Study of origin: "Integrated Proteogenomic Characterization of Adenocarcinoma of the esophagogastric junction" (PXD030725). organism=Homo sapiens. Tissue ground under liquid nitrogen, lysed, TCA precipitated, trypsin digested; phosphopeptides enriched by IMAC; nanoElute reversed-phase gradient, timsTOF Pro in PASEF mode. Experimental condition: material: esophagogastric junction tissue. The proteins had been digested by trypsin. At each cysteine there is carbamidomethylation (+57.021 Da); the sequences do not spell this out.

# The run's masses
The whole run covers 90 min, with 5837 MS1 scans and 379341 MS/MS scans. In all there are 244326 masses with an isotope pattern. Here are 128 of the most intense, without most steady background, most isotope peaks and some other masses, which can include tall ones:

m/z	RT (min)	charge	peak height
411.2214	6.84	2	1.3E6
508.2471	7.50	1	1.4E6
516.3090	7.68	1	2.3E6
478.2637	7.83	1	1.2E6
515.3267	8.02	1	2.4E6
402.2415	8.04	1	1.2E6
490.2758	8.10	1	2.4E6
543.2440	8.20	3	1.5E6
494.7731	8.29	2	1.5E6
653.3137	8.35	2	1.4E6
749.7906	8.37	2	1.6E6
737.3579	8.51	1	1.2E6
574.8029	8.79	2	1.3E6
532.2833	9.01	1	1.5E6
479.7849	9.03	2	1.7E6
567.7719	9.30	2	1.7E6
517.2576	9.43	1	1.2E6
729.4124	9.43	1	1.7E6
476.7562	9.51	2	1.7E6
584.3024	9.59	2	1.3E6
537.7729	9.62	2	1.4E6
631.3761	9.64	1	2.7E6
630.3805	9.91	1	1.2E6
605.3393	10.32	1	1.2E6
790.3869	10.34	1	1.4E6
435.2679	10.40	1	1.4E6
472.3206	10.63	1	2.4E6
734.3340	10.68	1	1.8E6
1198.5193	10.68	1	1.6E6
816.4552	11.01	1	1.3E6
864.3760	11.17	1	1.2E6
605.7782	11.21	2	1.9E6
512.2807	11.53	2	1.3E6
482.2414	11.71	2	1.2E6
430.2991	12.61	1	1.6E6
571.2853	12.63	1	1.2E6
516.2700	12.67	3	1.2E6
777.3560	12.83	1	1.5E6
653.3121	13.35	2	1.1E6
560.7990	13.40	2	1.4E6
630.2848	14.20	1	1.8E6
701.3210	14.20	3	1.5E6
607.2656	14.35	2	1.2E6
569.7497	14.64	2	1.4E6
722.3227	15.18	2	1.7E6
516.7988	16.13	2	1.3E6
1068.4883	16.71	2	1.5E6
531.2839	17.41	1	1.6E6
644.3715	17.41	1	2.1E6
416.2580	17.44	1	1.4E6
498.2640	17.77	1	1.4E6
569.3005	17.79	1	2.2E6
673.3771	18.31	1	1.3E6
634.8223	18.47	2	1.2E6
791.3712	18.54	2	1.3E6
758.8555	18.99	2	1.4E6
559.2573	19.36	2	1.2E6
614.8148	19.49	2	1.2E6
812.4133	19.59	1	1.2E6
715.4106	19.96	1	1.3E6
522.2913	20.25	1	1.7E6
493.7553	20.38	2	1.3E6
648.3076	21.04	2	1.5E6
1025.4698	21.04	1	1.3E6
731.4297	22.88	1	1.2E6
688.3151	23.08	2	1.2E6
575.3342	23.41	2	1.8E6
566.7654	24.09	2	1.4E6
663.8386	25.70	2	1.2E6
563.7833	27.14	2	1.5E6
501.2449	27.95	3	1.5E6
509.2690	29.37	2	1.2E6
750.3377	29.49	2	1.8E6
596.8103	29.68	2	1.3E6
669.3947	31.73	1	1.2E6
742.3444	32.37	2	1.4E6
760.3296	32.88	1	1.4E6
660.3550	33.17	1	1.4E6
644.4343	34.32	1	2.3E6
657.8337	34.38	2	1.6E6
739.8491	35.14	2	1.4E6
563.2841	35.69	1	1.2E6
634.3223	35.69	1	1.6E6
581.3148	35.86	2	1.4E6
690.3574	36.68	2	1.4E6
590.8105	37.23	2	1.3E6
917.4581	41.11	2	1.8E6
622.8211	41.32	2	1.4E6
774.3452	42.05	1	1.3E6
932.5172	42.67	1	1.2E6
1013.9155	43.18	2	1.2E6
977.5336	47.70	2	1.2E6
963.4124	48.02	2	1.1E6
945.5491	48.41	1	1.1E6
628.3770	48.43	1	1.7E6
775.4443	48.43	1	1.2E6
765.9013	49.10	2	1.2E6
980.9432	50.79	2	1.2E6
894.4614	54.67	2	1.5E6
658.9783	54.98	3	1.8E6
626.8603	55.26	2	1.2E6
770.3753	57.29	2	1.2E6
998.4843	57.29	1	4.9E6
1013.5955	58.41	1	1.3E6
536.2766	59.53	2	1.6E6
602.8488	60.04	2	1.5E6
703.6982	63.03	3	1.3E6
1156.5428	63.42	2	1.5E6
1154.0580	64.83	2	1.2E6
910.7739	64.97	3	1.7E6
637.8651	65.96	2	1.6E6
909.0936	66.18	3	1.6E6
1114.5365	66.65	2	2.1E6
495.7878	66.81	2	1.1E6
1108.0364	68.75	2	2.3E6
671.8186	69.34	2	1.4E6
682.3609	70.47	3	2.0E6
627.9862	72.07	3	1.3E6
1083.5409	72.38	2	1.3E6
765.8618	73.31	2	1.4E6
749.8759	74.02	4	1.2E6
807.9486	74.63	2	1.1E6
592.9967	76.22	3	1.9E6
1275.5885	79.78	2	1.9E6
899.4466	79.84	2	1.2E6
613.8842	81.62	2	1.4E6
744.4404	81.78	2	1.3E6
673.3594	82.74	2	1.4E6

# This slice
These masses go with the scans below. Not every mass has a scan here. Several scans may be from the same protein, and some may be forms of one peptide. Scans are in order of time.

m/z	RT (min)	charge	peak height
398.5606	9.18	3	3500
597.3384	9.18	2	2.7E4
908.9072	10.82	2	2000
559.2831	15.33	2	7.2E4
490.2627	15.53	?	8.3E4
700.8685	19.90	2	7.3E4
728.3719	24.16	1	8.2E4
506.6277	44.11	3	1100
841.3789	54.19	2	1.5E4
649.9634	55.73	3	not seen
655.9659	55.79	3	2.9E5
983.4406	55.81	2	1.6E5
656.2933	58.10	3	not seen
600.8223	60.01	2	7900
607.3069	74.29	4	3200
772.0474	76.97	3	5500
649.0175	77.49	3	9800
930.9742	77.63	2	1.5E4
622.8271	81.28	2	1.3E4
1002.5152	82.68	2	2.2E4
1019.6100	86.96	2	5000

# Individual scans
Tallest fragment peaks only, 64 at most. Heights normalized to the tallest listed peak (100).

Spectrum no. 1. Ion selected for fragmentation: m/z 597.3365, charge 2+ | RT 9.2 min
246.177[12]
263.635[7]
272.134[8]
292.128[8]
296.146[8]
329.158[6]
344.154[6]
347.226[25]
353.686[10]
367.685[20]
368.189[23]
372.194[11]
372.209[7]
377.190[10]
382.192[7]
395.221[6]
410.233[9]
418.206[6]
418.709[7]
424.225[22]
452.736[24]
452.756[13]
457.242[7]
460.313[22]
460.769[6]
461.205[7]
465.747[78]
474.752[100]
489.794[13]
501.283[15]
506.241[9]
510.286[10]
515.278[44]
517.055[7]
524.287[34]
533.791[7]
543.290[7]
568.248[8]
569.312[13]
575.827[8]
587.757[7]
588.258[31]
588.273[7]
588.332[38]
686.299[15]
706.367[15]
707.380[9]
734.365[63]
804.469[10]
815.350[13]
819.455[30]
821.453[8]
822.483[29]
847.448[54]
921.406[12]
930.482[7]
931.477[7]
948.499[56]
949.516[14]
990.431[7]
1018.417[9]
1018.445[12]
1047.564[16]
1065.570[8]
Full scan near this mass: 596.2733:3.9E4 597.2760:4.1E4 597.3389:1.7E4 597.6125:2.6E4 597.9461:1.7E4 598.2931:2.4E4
Ranking:
1. SQRPGAHLTVK (prob. 0.99)
Interpreted peaks: 246.177 = y2, 263.635 = b5++, 347.226 = y3, 367.685 = b7++, 372.194 = b3, 424.225 = b8++, 460.313 = y4, 465.747 = b9-H2O++, 474.752 = b9++, 489.794 = y9++, 515.278 = b10-H2O++, 524.287 = b10++, 588.332 = prec-H2O++, 706.367 = a7, 734.365 = b7, 804.469 = y8-H2O, 819.455 = a8, 822.483 = y8, 847.448 = b8, 930.482 = b9-H2O, 931.477 = b9-NH3, 948.499 = b9, 1047.564 = b10

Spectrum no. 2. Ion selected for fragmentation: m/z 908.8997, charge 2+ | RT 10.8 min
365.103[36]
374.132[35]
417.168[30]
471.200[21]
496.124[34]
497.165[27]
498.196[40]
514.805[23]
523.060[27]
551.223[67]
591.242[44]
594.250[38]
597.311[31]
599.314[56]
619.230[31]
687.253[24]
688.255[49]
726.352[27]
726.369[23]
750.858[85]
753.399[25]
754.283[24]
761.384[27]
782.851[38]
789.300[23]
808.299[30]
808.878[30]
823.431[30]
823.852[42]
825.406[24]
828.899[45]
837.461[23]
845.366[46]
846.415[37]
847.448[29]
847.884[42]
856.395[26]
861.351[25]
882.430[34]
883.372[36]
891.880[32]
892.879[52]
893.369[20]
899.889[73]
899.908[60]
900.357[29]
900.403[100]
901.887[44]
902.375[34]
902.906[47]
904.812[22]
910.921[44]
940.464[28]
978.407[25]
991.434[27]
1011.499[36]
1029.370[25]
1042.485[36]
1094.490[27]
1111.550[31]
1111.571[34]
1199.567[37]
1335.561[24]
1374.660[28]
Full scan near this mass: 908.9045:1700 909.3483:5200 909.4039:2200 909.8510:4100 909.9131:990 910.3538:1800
Ranking:
1. SNDGASSSTANVEDVHAR (prob. 0.80)
Interpreted peaks: 374.132 = b4, 597.311 = y5, 619.230 = b7, 688.255 = b8-H2O, 726.352 = y6, 750.858 = y15++, 789.300 = b9-H2O, 856.395 = y17-H2O++, 899.908 = prec-H2O++, 900.403 = prec-NH3++, 1111.550 = y10

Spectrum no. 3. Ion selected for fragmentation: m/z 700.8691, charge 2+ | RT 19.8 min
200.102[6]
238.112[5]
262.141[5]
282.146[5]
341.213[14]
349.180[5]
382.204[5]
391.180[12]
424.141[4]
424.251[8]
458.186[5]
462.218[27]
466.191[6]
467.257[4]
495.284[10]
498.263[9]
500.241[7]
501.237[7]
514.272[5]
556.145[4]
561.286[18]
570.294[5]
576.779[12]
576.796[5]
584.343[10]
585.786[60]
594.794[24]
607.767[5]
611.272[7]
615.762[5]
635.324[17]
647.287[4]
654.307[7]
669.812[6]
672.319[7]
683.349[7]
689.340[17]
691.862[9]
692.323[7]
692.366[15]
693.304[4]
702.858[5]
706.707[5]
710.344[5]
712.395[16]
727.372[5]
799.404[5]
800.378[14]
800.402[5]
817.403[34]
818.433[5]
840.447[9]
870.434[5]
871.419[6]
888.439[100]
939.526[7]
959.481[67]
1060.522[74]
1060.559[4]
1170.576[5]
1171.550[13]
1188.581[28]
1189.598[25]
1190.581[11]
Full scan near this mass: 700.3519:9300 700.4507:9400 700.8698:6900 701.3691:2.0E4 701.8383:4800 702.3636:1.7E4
Ranking:
1. LVQTAAQQVAEDK (prob. 0.99)
Interpreted peaks: 200.102 = internal-AQ, 262.141 = y2, 341.213 = b3, 391.180 = y3, 424.251 = b4-H2O, 462.218 = y4, 495.284 = b5-H2O, 561.286 = y5, 584.343 = b6, 585.786 = y11-H2O++, 594.794 = y11++, 635.324 = y12-H2O++, 672.319 = y6-NH3, 689.340 = y6, 691.862 = prec-H2O++, 692.366 = prec-NH3++, 712.395 = b7, 800.378 = y7-NH3, 817.403 = y7, 840.447 = b8, 870.434 = y8-H2O, 871.419 = y8-NH3, 888.439 = y8, 939.526 = b9, 959.481 = y9, 1060.522 = y10, 1170.576 = y11-H2O, 1171.550 = y11-NH3, 1188.581 = y11

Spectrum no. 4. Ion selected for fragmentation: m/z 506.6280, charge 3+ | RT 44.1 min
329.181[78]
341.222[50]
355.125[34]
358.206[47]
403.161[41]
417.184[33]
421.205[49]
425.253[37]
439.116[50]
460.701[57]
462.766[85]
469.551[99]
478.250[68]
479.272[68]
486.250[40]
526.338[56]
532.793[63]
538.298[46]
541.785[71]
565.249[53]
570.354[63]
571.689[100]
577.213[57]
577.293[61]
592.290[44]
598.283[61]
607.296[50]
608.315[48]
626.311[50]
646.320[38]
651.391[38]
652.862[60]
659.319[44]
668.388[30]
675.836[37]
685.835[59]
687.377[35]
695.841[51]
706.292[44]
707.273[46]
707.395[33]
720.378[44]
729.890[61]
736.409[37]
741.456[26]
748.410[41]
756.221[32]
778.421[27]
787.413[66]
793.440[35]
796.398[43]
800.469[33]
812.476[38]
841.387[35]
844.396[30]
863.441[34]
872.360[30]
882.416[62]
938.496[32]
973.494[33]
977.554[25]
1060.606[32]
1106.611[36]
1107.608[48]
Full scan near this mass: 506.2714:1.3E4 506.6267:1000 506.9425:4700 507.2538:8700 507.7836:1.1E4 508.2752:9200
Ranking: no reliable match

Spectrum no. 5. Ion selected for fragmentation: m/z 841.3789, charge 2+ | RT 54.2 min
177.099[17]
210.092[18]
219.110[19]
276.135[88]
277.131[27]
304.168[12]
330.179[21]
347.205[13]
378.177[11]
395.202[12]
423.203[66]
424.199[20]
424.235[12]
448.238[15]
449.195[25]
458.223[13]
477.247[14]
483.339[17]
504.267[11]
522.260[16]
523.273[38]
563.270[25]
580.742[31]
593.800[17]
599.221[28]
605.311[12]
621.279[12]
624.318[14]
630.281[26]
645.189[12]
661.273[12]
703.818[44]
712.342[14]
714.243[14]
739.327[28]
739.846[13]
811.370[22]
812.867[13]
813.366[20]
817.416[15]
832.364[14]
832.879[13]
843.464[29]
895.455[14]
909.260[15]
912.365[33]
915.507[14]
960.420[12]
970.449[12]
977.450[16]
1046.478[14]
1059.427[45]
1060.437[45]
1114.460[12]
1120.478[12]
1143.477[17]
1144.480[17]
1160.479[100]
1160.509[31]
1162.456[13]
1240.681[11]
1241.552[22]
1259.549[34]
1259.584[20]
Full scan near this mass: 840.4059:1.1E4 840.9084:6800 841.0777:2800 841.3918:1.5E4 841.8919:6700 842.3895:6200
Ranking:
1. GFAFVTFD[Dehydrated]DHDSVDK (prob. 0.40)
2. GFAFVTFDD[Dehydrated]HDSVDK (prob. 0.40)
3. GFAFVTFDDHD[Dehydrated]SVDK (prob. 0.05)
These differ only in where the modification sits.
Interpreted peaks (top candidate): 177.099 = a2, 219.110 = internal-FA, 276.135 = b3, 423.203 = b4, 448.238 = y4, 504.267 = b5-H2O, 563.270 = y5, 580.742 = y10++, 605.311 = b6-H2O, 621.279 = y11-H2O++, 630.281 = y11++, 661.273 = b12++, 703.818 = y12++, 739.327 = y13++, 812.867 = y14++, 813.366 = y14++ iso1, 832.364 = prec-H2O++, 832.879 = prec-NH3++, 912.365 = y8, 1059.427 = y9, 1060.437 = y9 iso1, 1143.477 = y10-NH3, 1144.480 = y10-NH3 iso1, 1160.479 = y10, 1241.552 = y11-H2O, 1259.549 = y11

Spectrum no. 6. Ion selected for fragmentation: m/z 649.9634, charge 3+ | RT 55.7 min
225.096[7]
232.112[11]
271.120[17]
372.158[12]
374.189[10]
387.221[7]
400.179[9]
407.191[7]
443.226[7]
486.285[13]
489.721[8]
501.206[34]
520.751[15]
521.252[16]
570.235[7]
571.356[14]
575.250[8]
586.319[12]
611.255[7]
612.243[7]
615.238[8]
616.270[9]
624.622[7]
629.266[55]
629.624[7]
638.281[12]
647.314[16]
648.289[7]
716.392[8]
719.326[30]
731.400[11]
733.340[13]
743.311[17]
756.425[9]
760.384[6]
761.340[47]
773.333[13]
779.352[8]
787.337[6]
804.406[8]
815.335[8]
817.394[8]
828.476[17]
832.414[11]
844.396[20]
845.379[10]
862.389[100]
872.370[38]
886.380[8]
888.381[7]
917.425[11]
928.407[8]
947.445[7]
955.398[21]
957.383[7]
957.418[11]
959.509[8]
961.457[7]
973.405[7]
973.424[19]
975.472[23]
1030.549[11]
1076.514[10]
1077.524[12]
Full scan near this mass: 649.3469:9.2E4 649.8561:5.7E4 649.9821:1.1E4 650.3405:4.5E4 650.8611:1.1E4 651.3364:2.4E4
Ranking: no confident match

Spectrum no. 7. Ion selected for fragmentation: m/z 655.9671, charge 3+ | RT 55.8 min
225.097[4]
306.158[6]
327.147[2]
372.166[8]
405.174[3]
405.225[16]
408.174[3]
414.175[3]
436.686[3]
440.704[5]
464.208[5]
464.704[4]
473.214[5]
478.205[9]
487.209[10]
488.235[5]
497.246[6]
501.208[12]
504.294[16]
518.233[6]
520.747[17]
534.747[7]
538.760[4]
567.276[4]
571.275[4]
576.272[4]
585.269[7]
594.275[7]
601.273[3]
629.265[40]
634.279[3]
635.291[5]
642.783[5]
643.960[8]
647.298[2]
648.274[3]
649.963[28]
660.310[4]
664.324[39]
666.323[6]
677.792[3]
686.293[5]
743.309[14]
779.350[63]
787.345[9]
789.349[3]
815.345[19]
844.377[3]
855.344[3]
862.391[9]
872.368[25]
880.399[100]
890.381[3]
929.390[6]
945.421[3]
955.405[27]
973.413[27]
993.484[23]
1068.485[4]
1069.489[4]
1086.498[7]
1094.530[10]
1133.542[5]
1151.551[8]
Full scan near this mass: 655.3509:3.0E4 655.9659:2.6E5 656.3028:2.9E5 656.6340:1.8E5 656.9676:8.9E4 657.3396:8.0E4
Ranking:
1. SHFEQWGTLTDCVVMR (prob. 0.99)
Interpreted peaks: 225.097 = b2, 306.158 = y2, 372.166 = b3, 405.174 = internal-FEQ, 405.225 = y3, 408.174 = b6++, 414.175 = internal-HFE, 436.686 = b7++, 440.704 = y7++, 473.214 = a4, 478.205 = b8-H2O++, 487.209 = b8++, 488.235 = y8-H2O++, 497.246 = y8++, 501.208 = b4, 504.294 = y4, 534.747 = b9-H2O++, 538.760 = y9-H2O++, 567.276 = y10-H2O++, 585.269 = b10-H2O++, 594.275 = b10++, 601.273 = a5, 629.265 = b5, 642.783 = b11-H2O++, 647.298 = y5-NH3, 649.963 = prec-H2O+++, 660.310 = y11-H2O++, 664.324 = y5, 779.350 = y6, 787.345 = a6, 789.349 = y13-NH3++, 815.345 = b6, 855.344 = b7-NH3, 862.391 = y7-H2O, 872.368 = b7, 880.399 = y7, 945.421 = a8, 955.405 = b8-H2O, 973.413 = b8, 993.484 = y8, 1068.485 = b9-H2O, 1069.489 = b9-H2O iso1, 1086.498 = b9, 1094.530 = y9, 1133.542 = y10-H2O, 1151.551 = y10

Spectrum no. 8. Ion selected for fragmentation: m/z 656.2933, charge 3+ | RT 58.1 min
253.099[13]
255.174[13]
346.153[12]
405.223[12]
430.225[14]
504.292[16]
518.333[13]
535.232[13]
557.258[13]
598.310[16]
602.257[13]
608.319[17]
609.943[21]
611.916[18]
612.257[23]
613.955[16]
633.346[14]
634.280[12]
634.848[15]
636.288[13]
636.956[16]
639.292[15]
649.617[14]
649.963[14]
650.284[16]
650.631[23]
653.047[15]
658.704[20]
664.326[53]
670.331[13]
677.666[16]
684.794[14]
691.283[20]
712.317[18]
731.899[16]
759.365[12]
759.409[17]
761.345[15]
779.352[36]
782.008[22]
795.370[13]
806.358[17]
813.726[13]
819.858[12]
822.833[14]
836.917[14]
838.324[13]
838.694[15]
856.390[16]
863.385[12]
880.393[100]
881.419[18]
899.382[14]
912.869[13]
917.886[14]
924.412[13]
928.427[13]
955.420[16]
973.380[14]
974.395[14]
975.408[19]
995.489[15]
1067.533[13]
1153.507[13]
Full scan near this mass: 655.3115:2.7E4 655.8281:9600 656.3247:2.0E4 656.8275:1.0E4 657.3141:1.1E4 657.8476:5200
Compared with scan 7, this peptide measures about 0.98 Da heavier. Recurring here: scan 7's y3, y4, y5, y6 and y7. Moved by the same mass: scan 7's b8 to 974.395.
Ranking:
1. SHFEQ[Deamidated]WGTLTDCVVMR (prob. 0.80)
Interpreted peaks: 405.223 = y3, 504.292 = y4, 535.232 = b9-H2O++, 650.284 = prec-H2O+++, 650.631 = prec-NH3+++, 664.326 = y5, 761.345 = y6-H2O, 779.352 = y6, 822.833 = b14-NH3++, 863.385 = y7-NH3, 880.393 = y7, 974.395 = b8

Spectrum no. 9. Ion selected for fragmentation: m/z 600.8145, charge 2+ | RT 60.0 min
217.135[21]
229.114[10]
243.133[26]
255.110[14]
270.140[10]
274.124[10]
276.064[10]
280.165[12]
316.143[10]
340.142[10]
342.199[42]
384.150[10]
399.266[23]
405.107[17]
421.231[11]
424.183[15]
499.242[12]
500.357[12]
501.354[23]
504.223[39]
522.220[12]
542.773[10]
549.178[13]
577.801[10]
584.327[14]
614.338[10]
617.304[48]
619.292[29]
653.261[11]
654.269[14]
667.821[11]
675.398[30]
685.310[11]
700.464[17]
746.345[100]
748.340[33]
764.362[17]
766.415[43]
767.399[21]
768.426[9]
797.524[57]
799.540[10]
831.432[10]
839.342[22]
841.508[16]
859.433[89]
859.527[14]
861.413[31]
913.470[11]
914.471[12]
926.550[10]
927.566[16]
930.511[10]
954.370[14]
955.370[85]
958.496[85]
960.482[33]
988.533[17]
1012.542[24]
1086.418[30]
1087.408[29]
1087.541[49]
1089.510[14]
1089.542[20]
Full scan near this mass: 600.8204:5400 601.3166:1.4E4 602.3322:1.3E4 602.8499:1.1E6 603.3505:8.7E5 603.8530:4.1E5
Ranking:
1. IEVIEIMTD[Dehydrated]R (prob. 0.45)
2. IEVIEIMT[Dehydrated]DR (prob. 0.40)
These differ only in where the modification sits.
Interpreted peaks (top candidate): 243.133 = b2, 255.110 = y2-NH3, 342.199 = b3, 504.223 = y4, 584.327 = b5, 617.304 = y5, 746.345 = y6, 859.433 = y7, 958.496 = y8, 1087.541 = y9

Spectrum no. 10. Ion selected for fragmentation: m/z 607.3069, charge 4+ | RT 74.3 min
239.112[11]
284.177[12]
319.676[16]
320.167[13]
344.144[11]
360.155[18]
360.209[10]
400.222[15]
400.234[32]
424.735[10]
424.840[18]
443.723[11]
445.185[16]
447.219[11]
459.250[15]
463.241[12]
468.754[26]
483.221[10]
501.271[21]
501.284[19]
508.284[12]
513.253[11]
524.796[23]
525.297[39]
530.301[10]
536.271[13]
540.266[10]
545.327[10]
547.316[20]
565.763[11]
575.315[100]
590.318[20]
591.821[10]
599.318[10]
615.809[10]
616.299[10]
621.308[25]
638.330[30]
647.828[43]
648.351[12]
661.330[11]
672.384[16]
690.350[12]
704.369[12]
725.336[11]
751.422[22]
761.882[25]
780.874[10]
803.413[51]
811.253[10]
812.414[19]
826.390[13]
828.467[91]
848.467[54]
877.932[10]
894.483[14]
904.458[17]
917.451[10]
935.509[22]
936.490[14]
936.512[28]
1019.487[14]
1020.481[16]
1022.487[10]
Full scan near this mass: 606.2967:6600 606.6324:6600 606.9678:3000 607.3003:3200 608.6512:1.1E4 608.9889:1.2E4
Ranking:
1. KGLEFPMTDLDMLSPIHTPQR (prob. 0.99)
Interpreted peaks: 239.112 = internal-HT, 319.676 = y5++, 344.144 = internal-DLD, 400.234 = y3, 424.735 = y7++, 443.723 = b8-H2O++, 459.250 = y8-H2O++, 501.284 = y4, 524.796 = y9++, 575.315 = b5, 590.318 = y10++, 621.308 = y5-NH3, 638.330 = y5, 647.828 = y11++, 672.384 = b6, 704.369 = y12++, 751.422 = y6, 761.882 = y13++, 780.874 = b14-H2O++, 803.413 = b7, 812.414 = y14++, 848.467 = y7, 877.932 = y15++, 904.458 = b8, 917.451 = y16-H2O++, 935.509 = y8, 1019.487 = b9, 1020.481 = b9 iso1

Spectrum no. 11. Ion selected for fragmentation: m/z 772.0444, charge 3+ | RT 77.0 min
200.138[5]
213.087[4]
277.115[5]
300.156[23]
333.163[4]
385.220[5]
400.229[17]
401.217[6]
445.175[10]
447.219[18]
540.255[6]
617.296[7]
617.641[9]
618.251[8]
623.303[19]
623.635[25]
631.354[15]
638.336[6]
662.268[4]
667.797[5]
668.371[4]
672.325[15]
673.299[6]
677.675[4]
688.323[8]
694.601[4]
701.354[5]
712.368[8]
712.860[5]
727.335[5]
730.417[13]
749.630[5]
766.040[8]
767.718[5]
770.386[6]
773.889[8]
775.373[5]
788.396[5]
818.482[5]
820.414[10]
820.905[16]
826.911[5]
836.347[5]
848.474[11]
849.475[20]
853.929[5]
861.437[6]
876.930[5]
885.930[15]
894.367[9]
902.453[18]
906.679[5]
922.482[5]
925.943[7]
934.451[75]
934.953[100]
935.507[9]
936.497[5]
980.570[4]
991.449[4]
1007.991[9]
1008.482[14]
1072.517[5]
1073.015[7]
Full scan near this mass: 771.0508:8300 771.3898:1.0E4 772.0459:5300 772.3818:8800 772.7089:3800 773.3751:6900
Relative to scan 10, this peptide measures about 112.09 Da lighter. Recurring here: that scan's y3, y5, y7 and y8.
Ranking:
1. GLEFPMTDLDM[Oxidation]LSPIHTPQR (prob. 0.98)
Interpreted peaks: 300.156 = b3, 400.229 = y3, 445.175 = internal-PMTD, 447.219 = b4, 638.336 = y5, 672.325 = y17+++, 712.368 = y12++, 766.040 = prec-H2O+++, 820.414 = y14++, 848.474 = y7, 853.929 = y15-CH4SO++, 876.930 = y15-H2O++, 885.930 = y15++, 902.453 = y16-CH4SO++, 925.943 = y16-NH3++, 934.451 = y16++, 934.953 = y16++ iso1, 935.507 = y8, 1007.991 = y17++, 1072.517 = y18++, 1073.015 = y18++ iso1

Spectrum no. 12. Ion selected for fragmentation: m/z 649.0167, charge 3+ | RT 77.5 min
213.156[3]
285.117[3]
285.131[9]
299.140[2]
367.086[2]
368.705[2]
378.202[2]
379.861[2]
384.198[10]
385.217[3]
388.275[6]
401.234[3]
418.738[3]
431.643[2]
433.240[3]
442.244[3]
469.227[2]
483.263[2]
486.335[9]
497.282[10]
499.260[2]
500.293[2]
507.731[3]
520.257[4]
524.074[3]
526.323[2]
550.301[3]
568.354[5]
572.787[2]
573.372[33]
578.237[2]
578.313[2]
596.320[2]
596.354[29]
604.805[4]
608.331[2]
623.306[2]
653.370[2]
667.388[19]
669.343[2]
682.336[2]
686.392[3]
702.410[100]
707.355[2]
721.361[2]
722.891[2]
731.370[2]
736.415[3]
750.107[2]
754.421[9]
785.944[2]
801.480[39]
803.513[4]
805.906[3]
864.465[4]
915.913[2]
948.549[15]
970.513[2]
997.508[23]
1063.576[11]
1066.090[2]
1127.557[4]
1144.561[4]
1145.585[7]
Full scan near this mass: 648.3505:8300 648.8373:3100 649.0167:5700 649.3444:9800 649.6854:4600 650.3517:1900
Ranking:
1. FHVLVASQDFVESVLVR (prob. 0.99)
Interpreted peaks: 285.131 = b2, 368.705 = b7-H2O++, 384.198 = b3, 486.335 = y4, 497.282 = b4, 499.260 = b9++, 568.354 = a5, 572.787 = b10++, 573.372 = y5, 596.320 = y10++, 596.354 = b5, 667.388 = b6, 702.410 = y6, 721.361 = b13-H2O++, 736.415 = b7-H2O, 754.421 = b7, 801.480 = y7, 864.465 = b8-H2O, 948.549 = y8, 997.508 = b9, 1063.576 = y9, 1127.557 = b10-NH3, 1144.561 = b10

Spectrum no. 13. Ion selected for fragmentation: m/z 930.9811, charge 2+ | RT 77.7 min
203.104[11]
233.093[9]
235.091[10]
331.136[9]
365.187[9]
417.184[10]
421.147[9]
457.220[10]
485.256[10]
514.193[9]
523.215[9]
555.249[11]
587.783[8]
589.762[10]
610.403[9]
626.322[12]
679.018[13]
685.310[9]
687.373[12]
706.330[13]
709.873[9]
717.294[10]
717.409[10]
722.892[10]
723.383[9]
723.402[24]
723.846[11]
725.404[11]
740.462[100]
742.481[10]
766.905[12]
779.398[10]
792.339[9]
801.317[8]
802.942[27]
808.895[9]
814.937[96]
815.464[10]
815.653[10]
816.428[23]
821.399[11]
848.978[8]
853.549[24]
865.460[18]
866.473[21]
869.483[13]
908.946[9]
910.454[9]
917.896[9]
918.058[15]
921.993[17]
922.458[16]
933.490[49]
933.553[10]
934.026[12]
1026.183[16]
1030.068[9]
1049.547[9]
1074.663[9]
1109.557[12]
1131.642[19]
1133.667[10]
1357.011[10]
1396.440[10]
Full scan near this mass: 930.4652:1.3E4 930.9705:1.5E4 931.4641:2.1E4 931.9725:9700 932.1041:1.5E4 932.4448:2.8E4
Ranking:
1. MTPSPSEMFIPANVVLK (prob. 0.80)
Interpreted peaks: 233.093 = b2, 417.184 = b4, 722.892 = y13++, 740.462 = y7, 814.937 = y15++, 853.549 = y8, 865.460 = y16++, 921.993 = prec-H2O++, 922.458 = prec-NH3++, 1131.642 = y10

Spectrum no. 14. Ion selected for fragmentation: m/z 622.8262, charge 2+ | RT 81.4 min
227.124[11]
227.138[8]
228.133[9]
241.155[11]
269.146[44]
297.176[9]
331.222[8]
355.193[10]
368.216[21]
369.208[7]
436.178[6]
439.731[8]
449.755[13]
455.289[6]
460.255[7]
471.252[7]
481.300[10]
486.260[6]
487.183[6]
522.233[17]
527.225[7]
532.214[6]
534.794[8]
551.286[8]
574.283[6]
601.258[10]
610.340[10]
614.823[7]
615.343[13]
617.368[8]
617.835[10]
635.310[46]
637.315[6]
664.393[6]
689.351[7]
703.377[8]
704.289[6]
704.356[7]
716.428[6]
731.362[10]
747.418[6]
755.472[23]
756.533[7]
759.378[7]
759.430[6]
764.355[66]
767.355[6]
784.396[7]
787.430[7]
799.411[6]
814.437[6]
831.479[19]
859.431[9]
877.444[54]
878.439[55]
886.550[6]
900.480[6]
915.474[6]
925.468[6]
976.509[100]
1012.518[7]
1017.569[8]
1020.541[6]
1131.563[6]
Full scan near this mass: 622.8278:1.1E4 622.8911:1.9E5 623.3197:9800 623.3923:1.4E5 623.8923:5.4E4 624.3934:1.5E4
Ranking:
1. [Delta:H(2)C(2)]-IEVIEIMTDR (prob. 0.70)
Interpreted peaks: 241.155 = a2, 269.146 = b2, 368.216 = b3, 481.300 = b4, 522.233 = y4, 610.340 = b5, 635.310 = y5, 764.355 = y6, 859.431 = y7-H2O, 877.444 = y7, 976.509 = y8

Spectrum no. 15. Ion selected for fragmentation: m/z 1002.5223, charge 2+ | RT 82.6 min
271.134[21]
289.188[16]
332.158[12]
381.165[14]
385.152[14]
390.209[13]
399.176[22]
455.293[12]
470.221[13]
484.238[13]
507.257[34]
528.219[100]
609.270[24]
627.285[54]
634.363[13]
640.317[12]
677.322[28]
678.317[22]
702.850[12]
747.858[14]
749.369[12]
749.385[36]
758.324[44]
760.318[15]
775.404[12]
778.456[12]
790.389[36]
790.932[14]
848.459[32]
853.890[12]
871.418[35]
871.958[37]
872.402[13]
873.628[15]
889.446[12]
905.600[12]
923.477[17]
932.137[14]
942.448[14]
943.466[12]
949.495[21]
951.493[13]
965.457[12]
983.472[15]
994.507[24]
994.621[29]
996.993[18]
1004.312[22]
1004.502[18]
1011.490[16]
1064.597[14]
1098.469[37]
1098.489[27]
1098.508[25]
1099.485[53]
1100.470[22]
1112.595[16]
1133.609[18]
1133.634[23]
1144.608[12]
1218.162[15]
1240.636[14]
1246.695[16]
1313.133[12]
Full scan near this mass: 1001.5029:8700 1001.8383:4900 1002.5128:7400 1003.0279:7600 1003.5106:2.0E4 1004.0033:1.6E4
Ranking:
1. NFHEVMLALTVLETCVK (prob. 0.99)
Interpreted peaks: 381.165 = b3-H2O, 399.176 = b3, 507.257 = y4, 528.219 = b4, 609.270 = b5-H2O, 627.285 = b5, 749.385 = y6, 758.324 = b6, 848.459 = y7, 871.418 = b7, 871.958 = y15++, 942.448 = b8, 949.495 = y8, 1133.634 = y10, 1246.695 = y11

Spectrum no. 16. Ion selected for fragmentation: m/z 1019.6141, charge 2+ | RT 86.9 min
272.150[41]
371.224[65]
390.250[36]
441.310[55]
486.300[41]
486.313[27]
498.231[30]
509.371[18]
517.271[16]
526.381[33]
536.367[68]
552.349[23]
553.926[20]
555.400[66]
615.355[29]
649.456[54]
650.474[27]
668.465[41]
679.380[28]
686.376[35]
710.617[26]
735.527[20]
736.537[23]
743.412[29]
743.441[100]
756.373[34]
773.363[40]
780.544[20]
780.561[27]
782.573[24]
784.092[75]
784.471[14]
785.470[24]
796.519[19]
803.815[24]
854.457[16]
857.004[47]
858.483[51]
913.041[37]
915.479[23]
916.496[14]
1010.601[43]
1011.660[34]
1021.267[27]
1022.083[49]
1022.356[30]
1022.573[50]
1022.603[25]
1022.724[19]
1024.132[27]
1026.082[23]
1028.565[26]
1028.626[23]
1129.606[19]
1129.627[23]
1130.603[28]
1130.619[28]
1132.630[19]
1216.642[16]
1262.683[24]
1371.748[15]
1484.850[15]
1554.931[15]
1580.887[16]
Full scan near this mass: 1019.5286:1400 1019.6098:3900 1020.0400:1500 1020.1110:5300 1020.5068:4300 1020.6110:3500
Ranking:
1. TILLLLLETLGDKEPTIR (prob. 0.99)
Interpreted peaks: 441.310 = b4, 486.300 = y4, 615.355 = y5, 649.456 = b6-H2O, 686.376 = y12++, 743.441 = y6, 780.561 = b7, 858.483 = y7, 915.479 = y8, 1010.601 = prec-H2O++, 1028.565 = y9, 1129.627 = y10, 1371.748 = y12, 1484.850 = y13, 1580.887 = y14-NH3

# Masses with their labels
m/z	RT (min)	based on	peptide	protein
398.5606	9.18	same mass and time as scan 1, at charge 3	SQRPGAHLTVK	HNRNPA1 (or a close relative)
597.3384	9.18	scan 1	SQRPGAHLTVK	HNRNPA1 (or a close relative)
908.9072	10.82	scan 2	SNDGASSSTANVEDVHAR (uncertain)	HTATSF1, if the peptide is right
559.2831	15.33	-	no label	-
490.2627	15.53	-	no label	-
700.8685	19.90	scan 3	LVQTAAQQVAEDK	HIKESHI
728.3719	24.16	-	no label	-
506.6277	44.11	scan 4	no label	-
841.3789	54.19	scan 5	GFAFVTFD[Dehydrated]DHDSVDK (site uncertain)	HNRNPA1 (or a close relative)
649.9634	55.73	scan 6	no label	-
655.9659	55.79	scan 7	SHFEQWGTLTDCVVMR	HNRNPA1 (or a close relative)
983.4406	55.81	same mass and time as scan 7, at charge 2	SHFEQWGTLTDCVVMR	HNRNPA1 (or a close relative)
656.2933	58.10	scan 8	SHFEQ[Deamidated]WGTLTDCVVMR (uncertain)	HNRNPA1 (or a close relative), if the peptide is right
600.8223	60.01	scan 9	IEVIEIMTD[Dehydrated]R (site uncertain)	HNRNPA1 (or a close relative)
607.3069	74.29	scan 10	KGLEFPMTDLDMLSPIHTPQR	TOM1
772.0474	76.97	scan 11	GLEFPMTDLDM[Oxidation]LSPIHTPQR	TOM1
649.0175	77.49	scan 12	FHVLVASQDFVESVLVR	TOM1
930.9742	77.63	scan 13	MTPSPSEMFIPANVVLK (uncertain)	HIKESHI, if the peptide is right
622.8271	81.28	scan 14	[Delta:H(2)C(2)]-IEVIEIMTDR (uncertain)	HNRNPA1 (or a close relative), if the peptide is right
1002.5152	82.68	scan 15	NFHEVMLALTVLETCVK	TOM1
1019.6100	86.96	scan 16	TILLLLLETLGDKEPTIR	CLASP2

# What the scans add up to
- Scans 1, 5, 7 and 9: 4 peptides of Heterogeneous nuclear ribonucleoprotein A1 (HNRNPA1, P09651). These scans cover residues 32-47, 95-105, 131-140 and 147-161 of its 372 residues. Each could also come from a close relative. Scans 8 and 14 may belong here too.
- Scans 10, 11, 12 and 15: 4 peptides of Target of Myb1 membrane trafficking protein (TOM1, O60784). These scans cover residues 63-79, 85-101 and 147-167 of its 492 residues.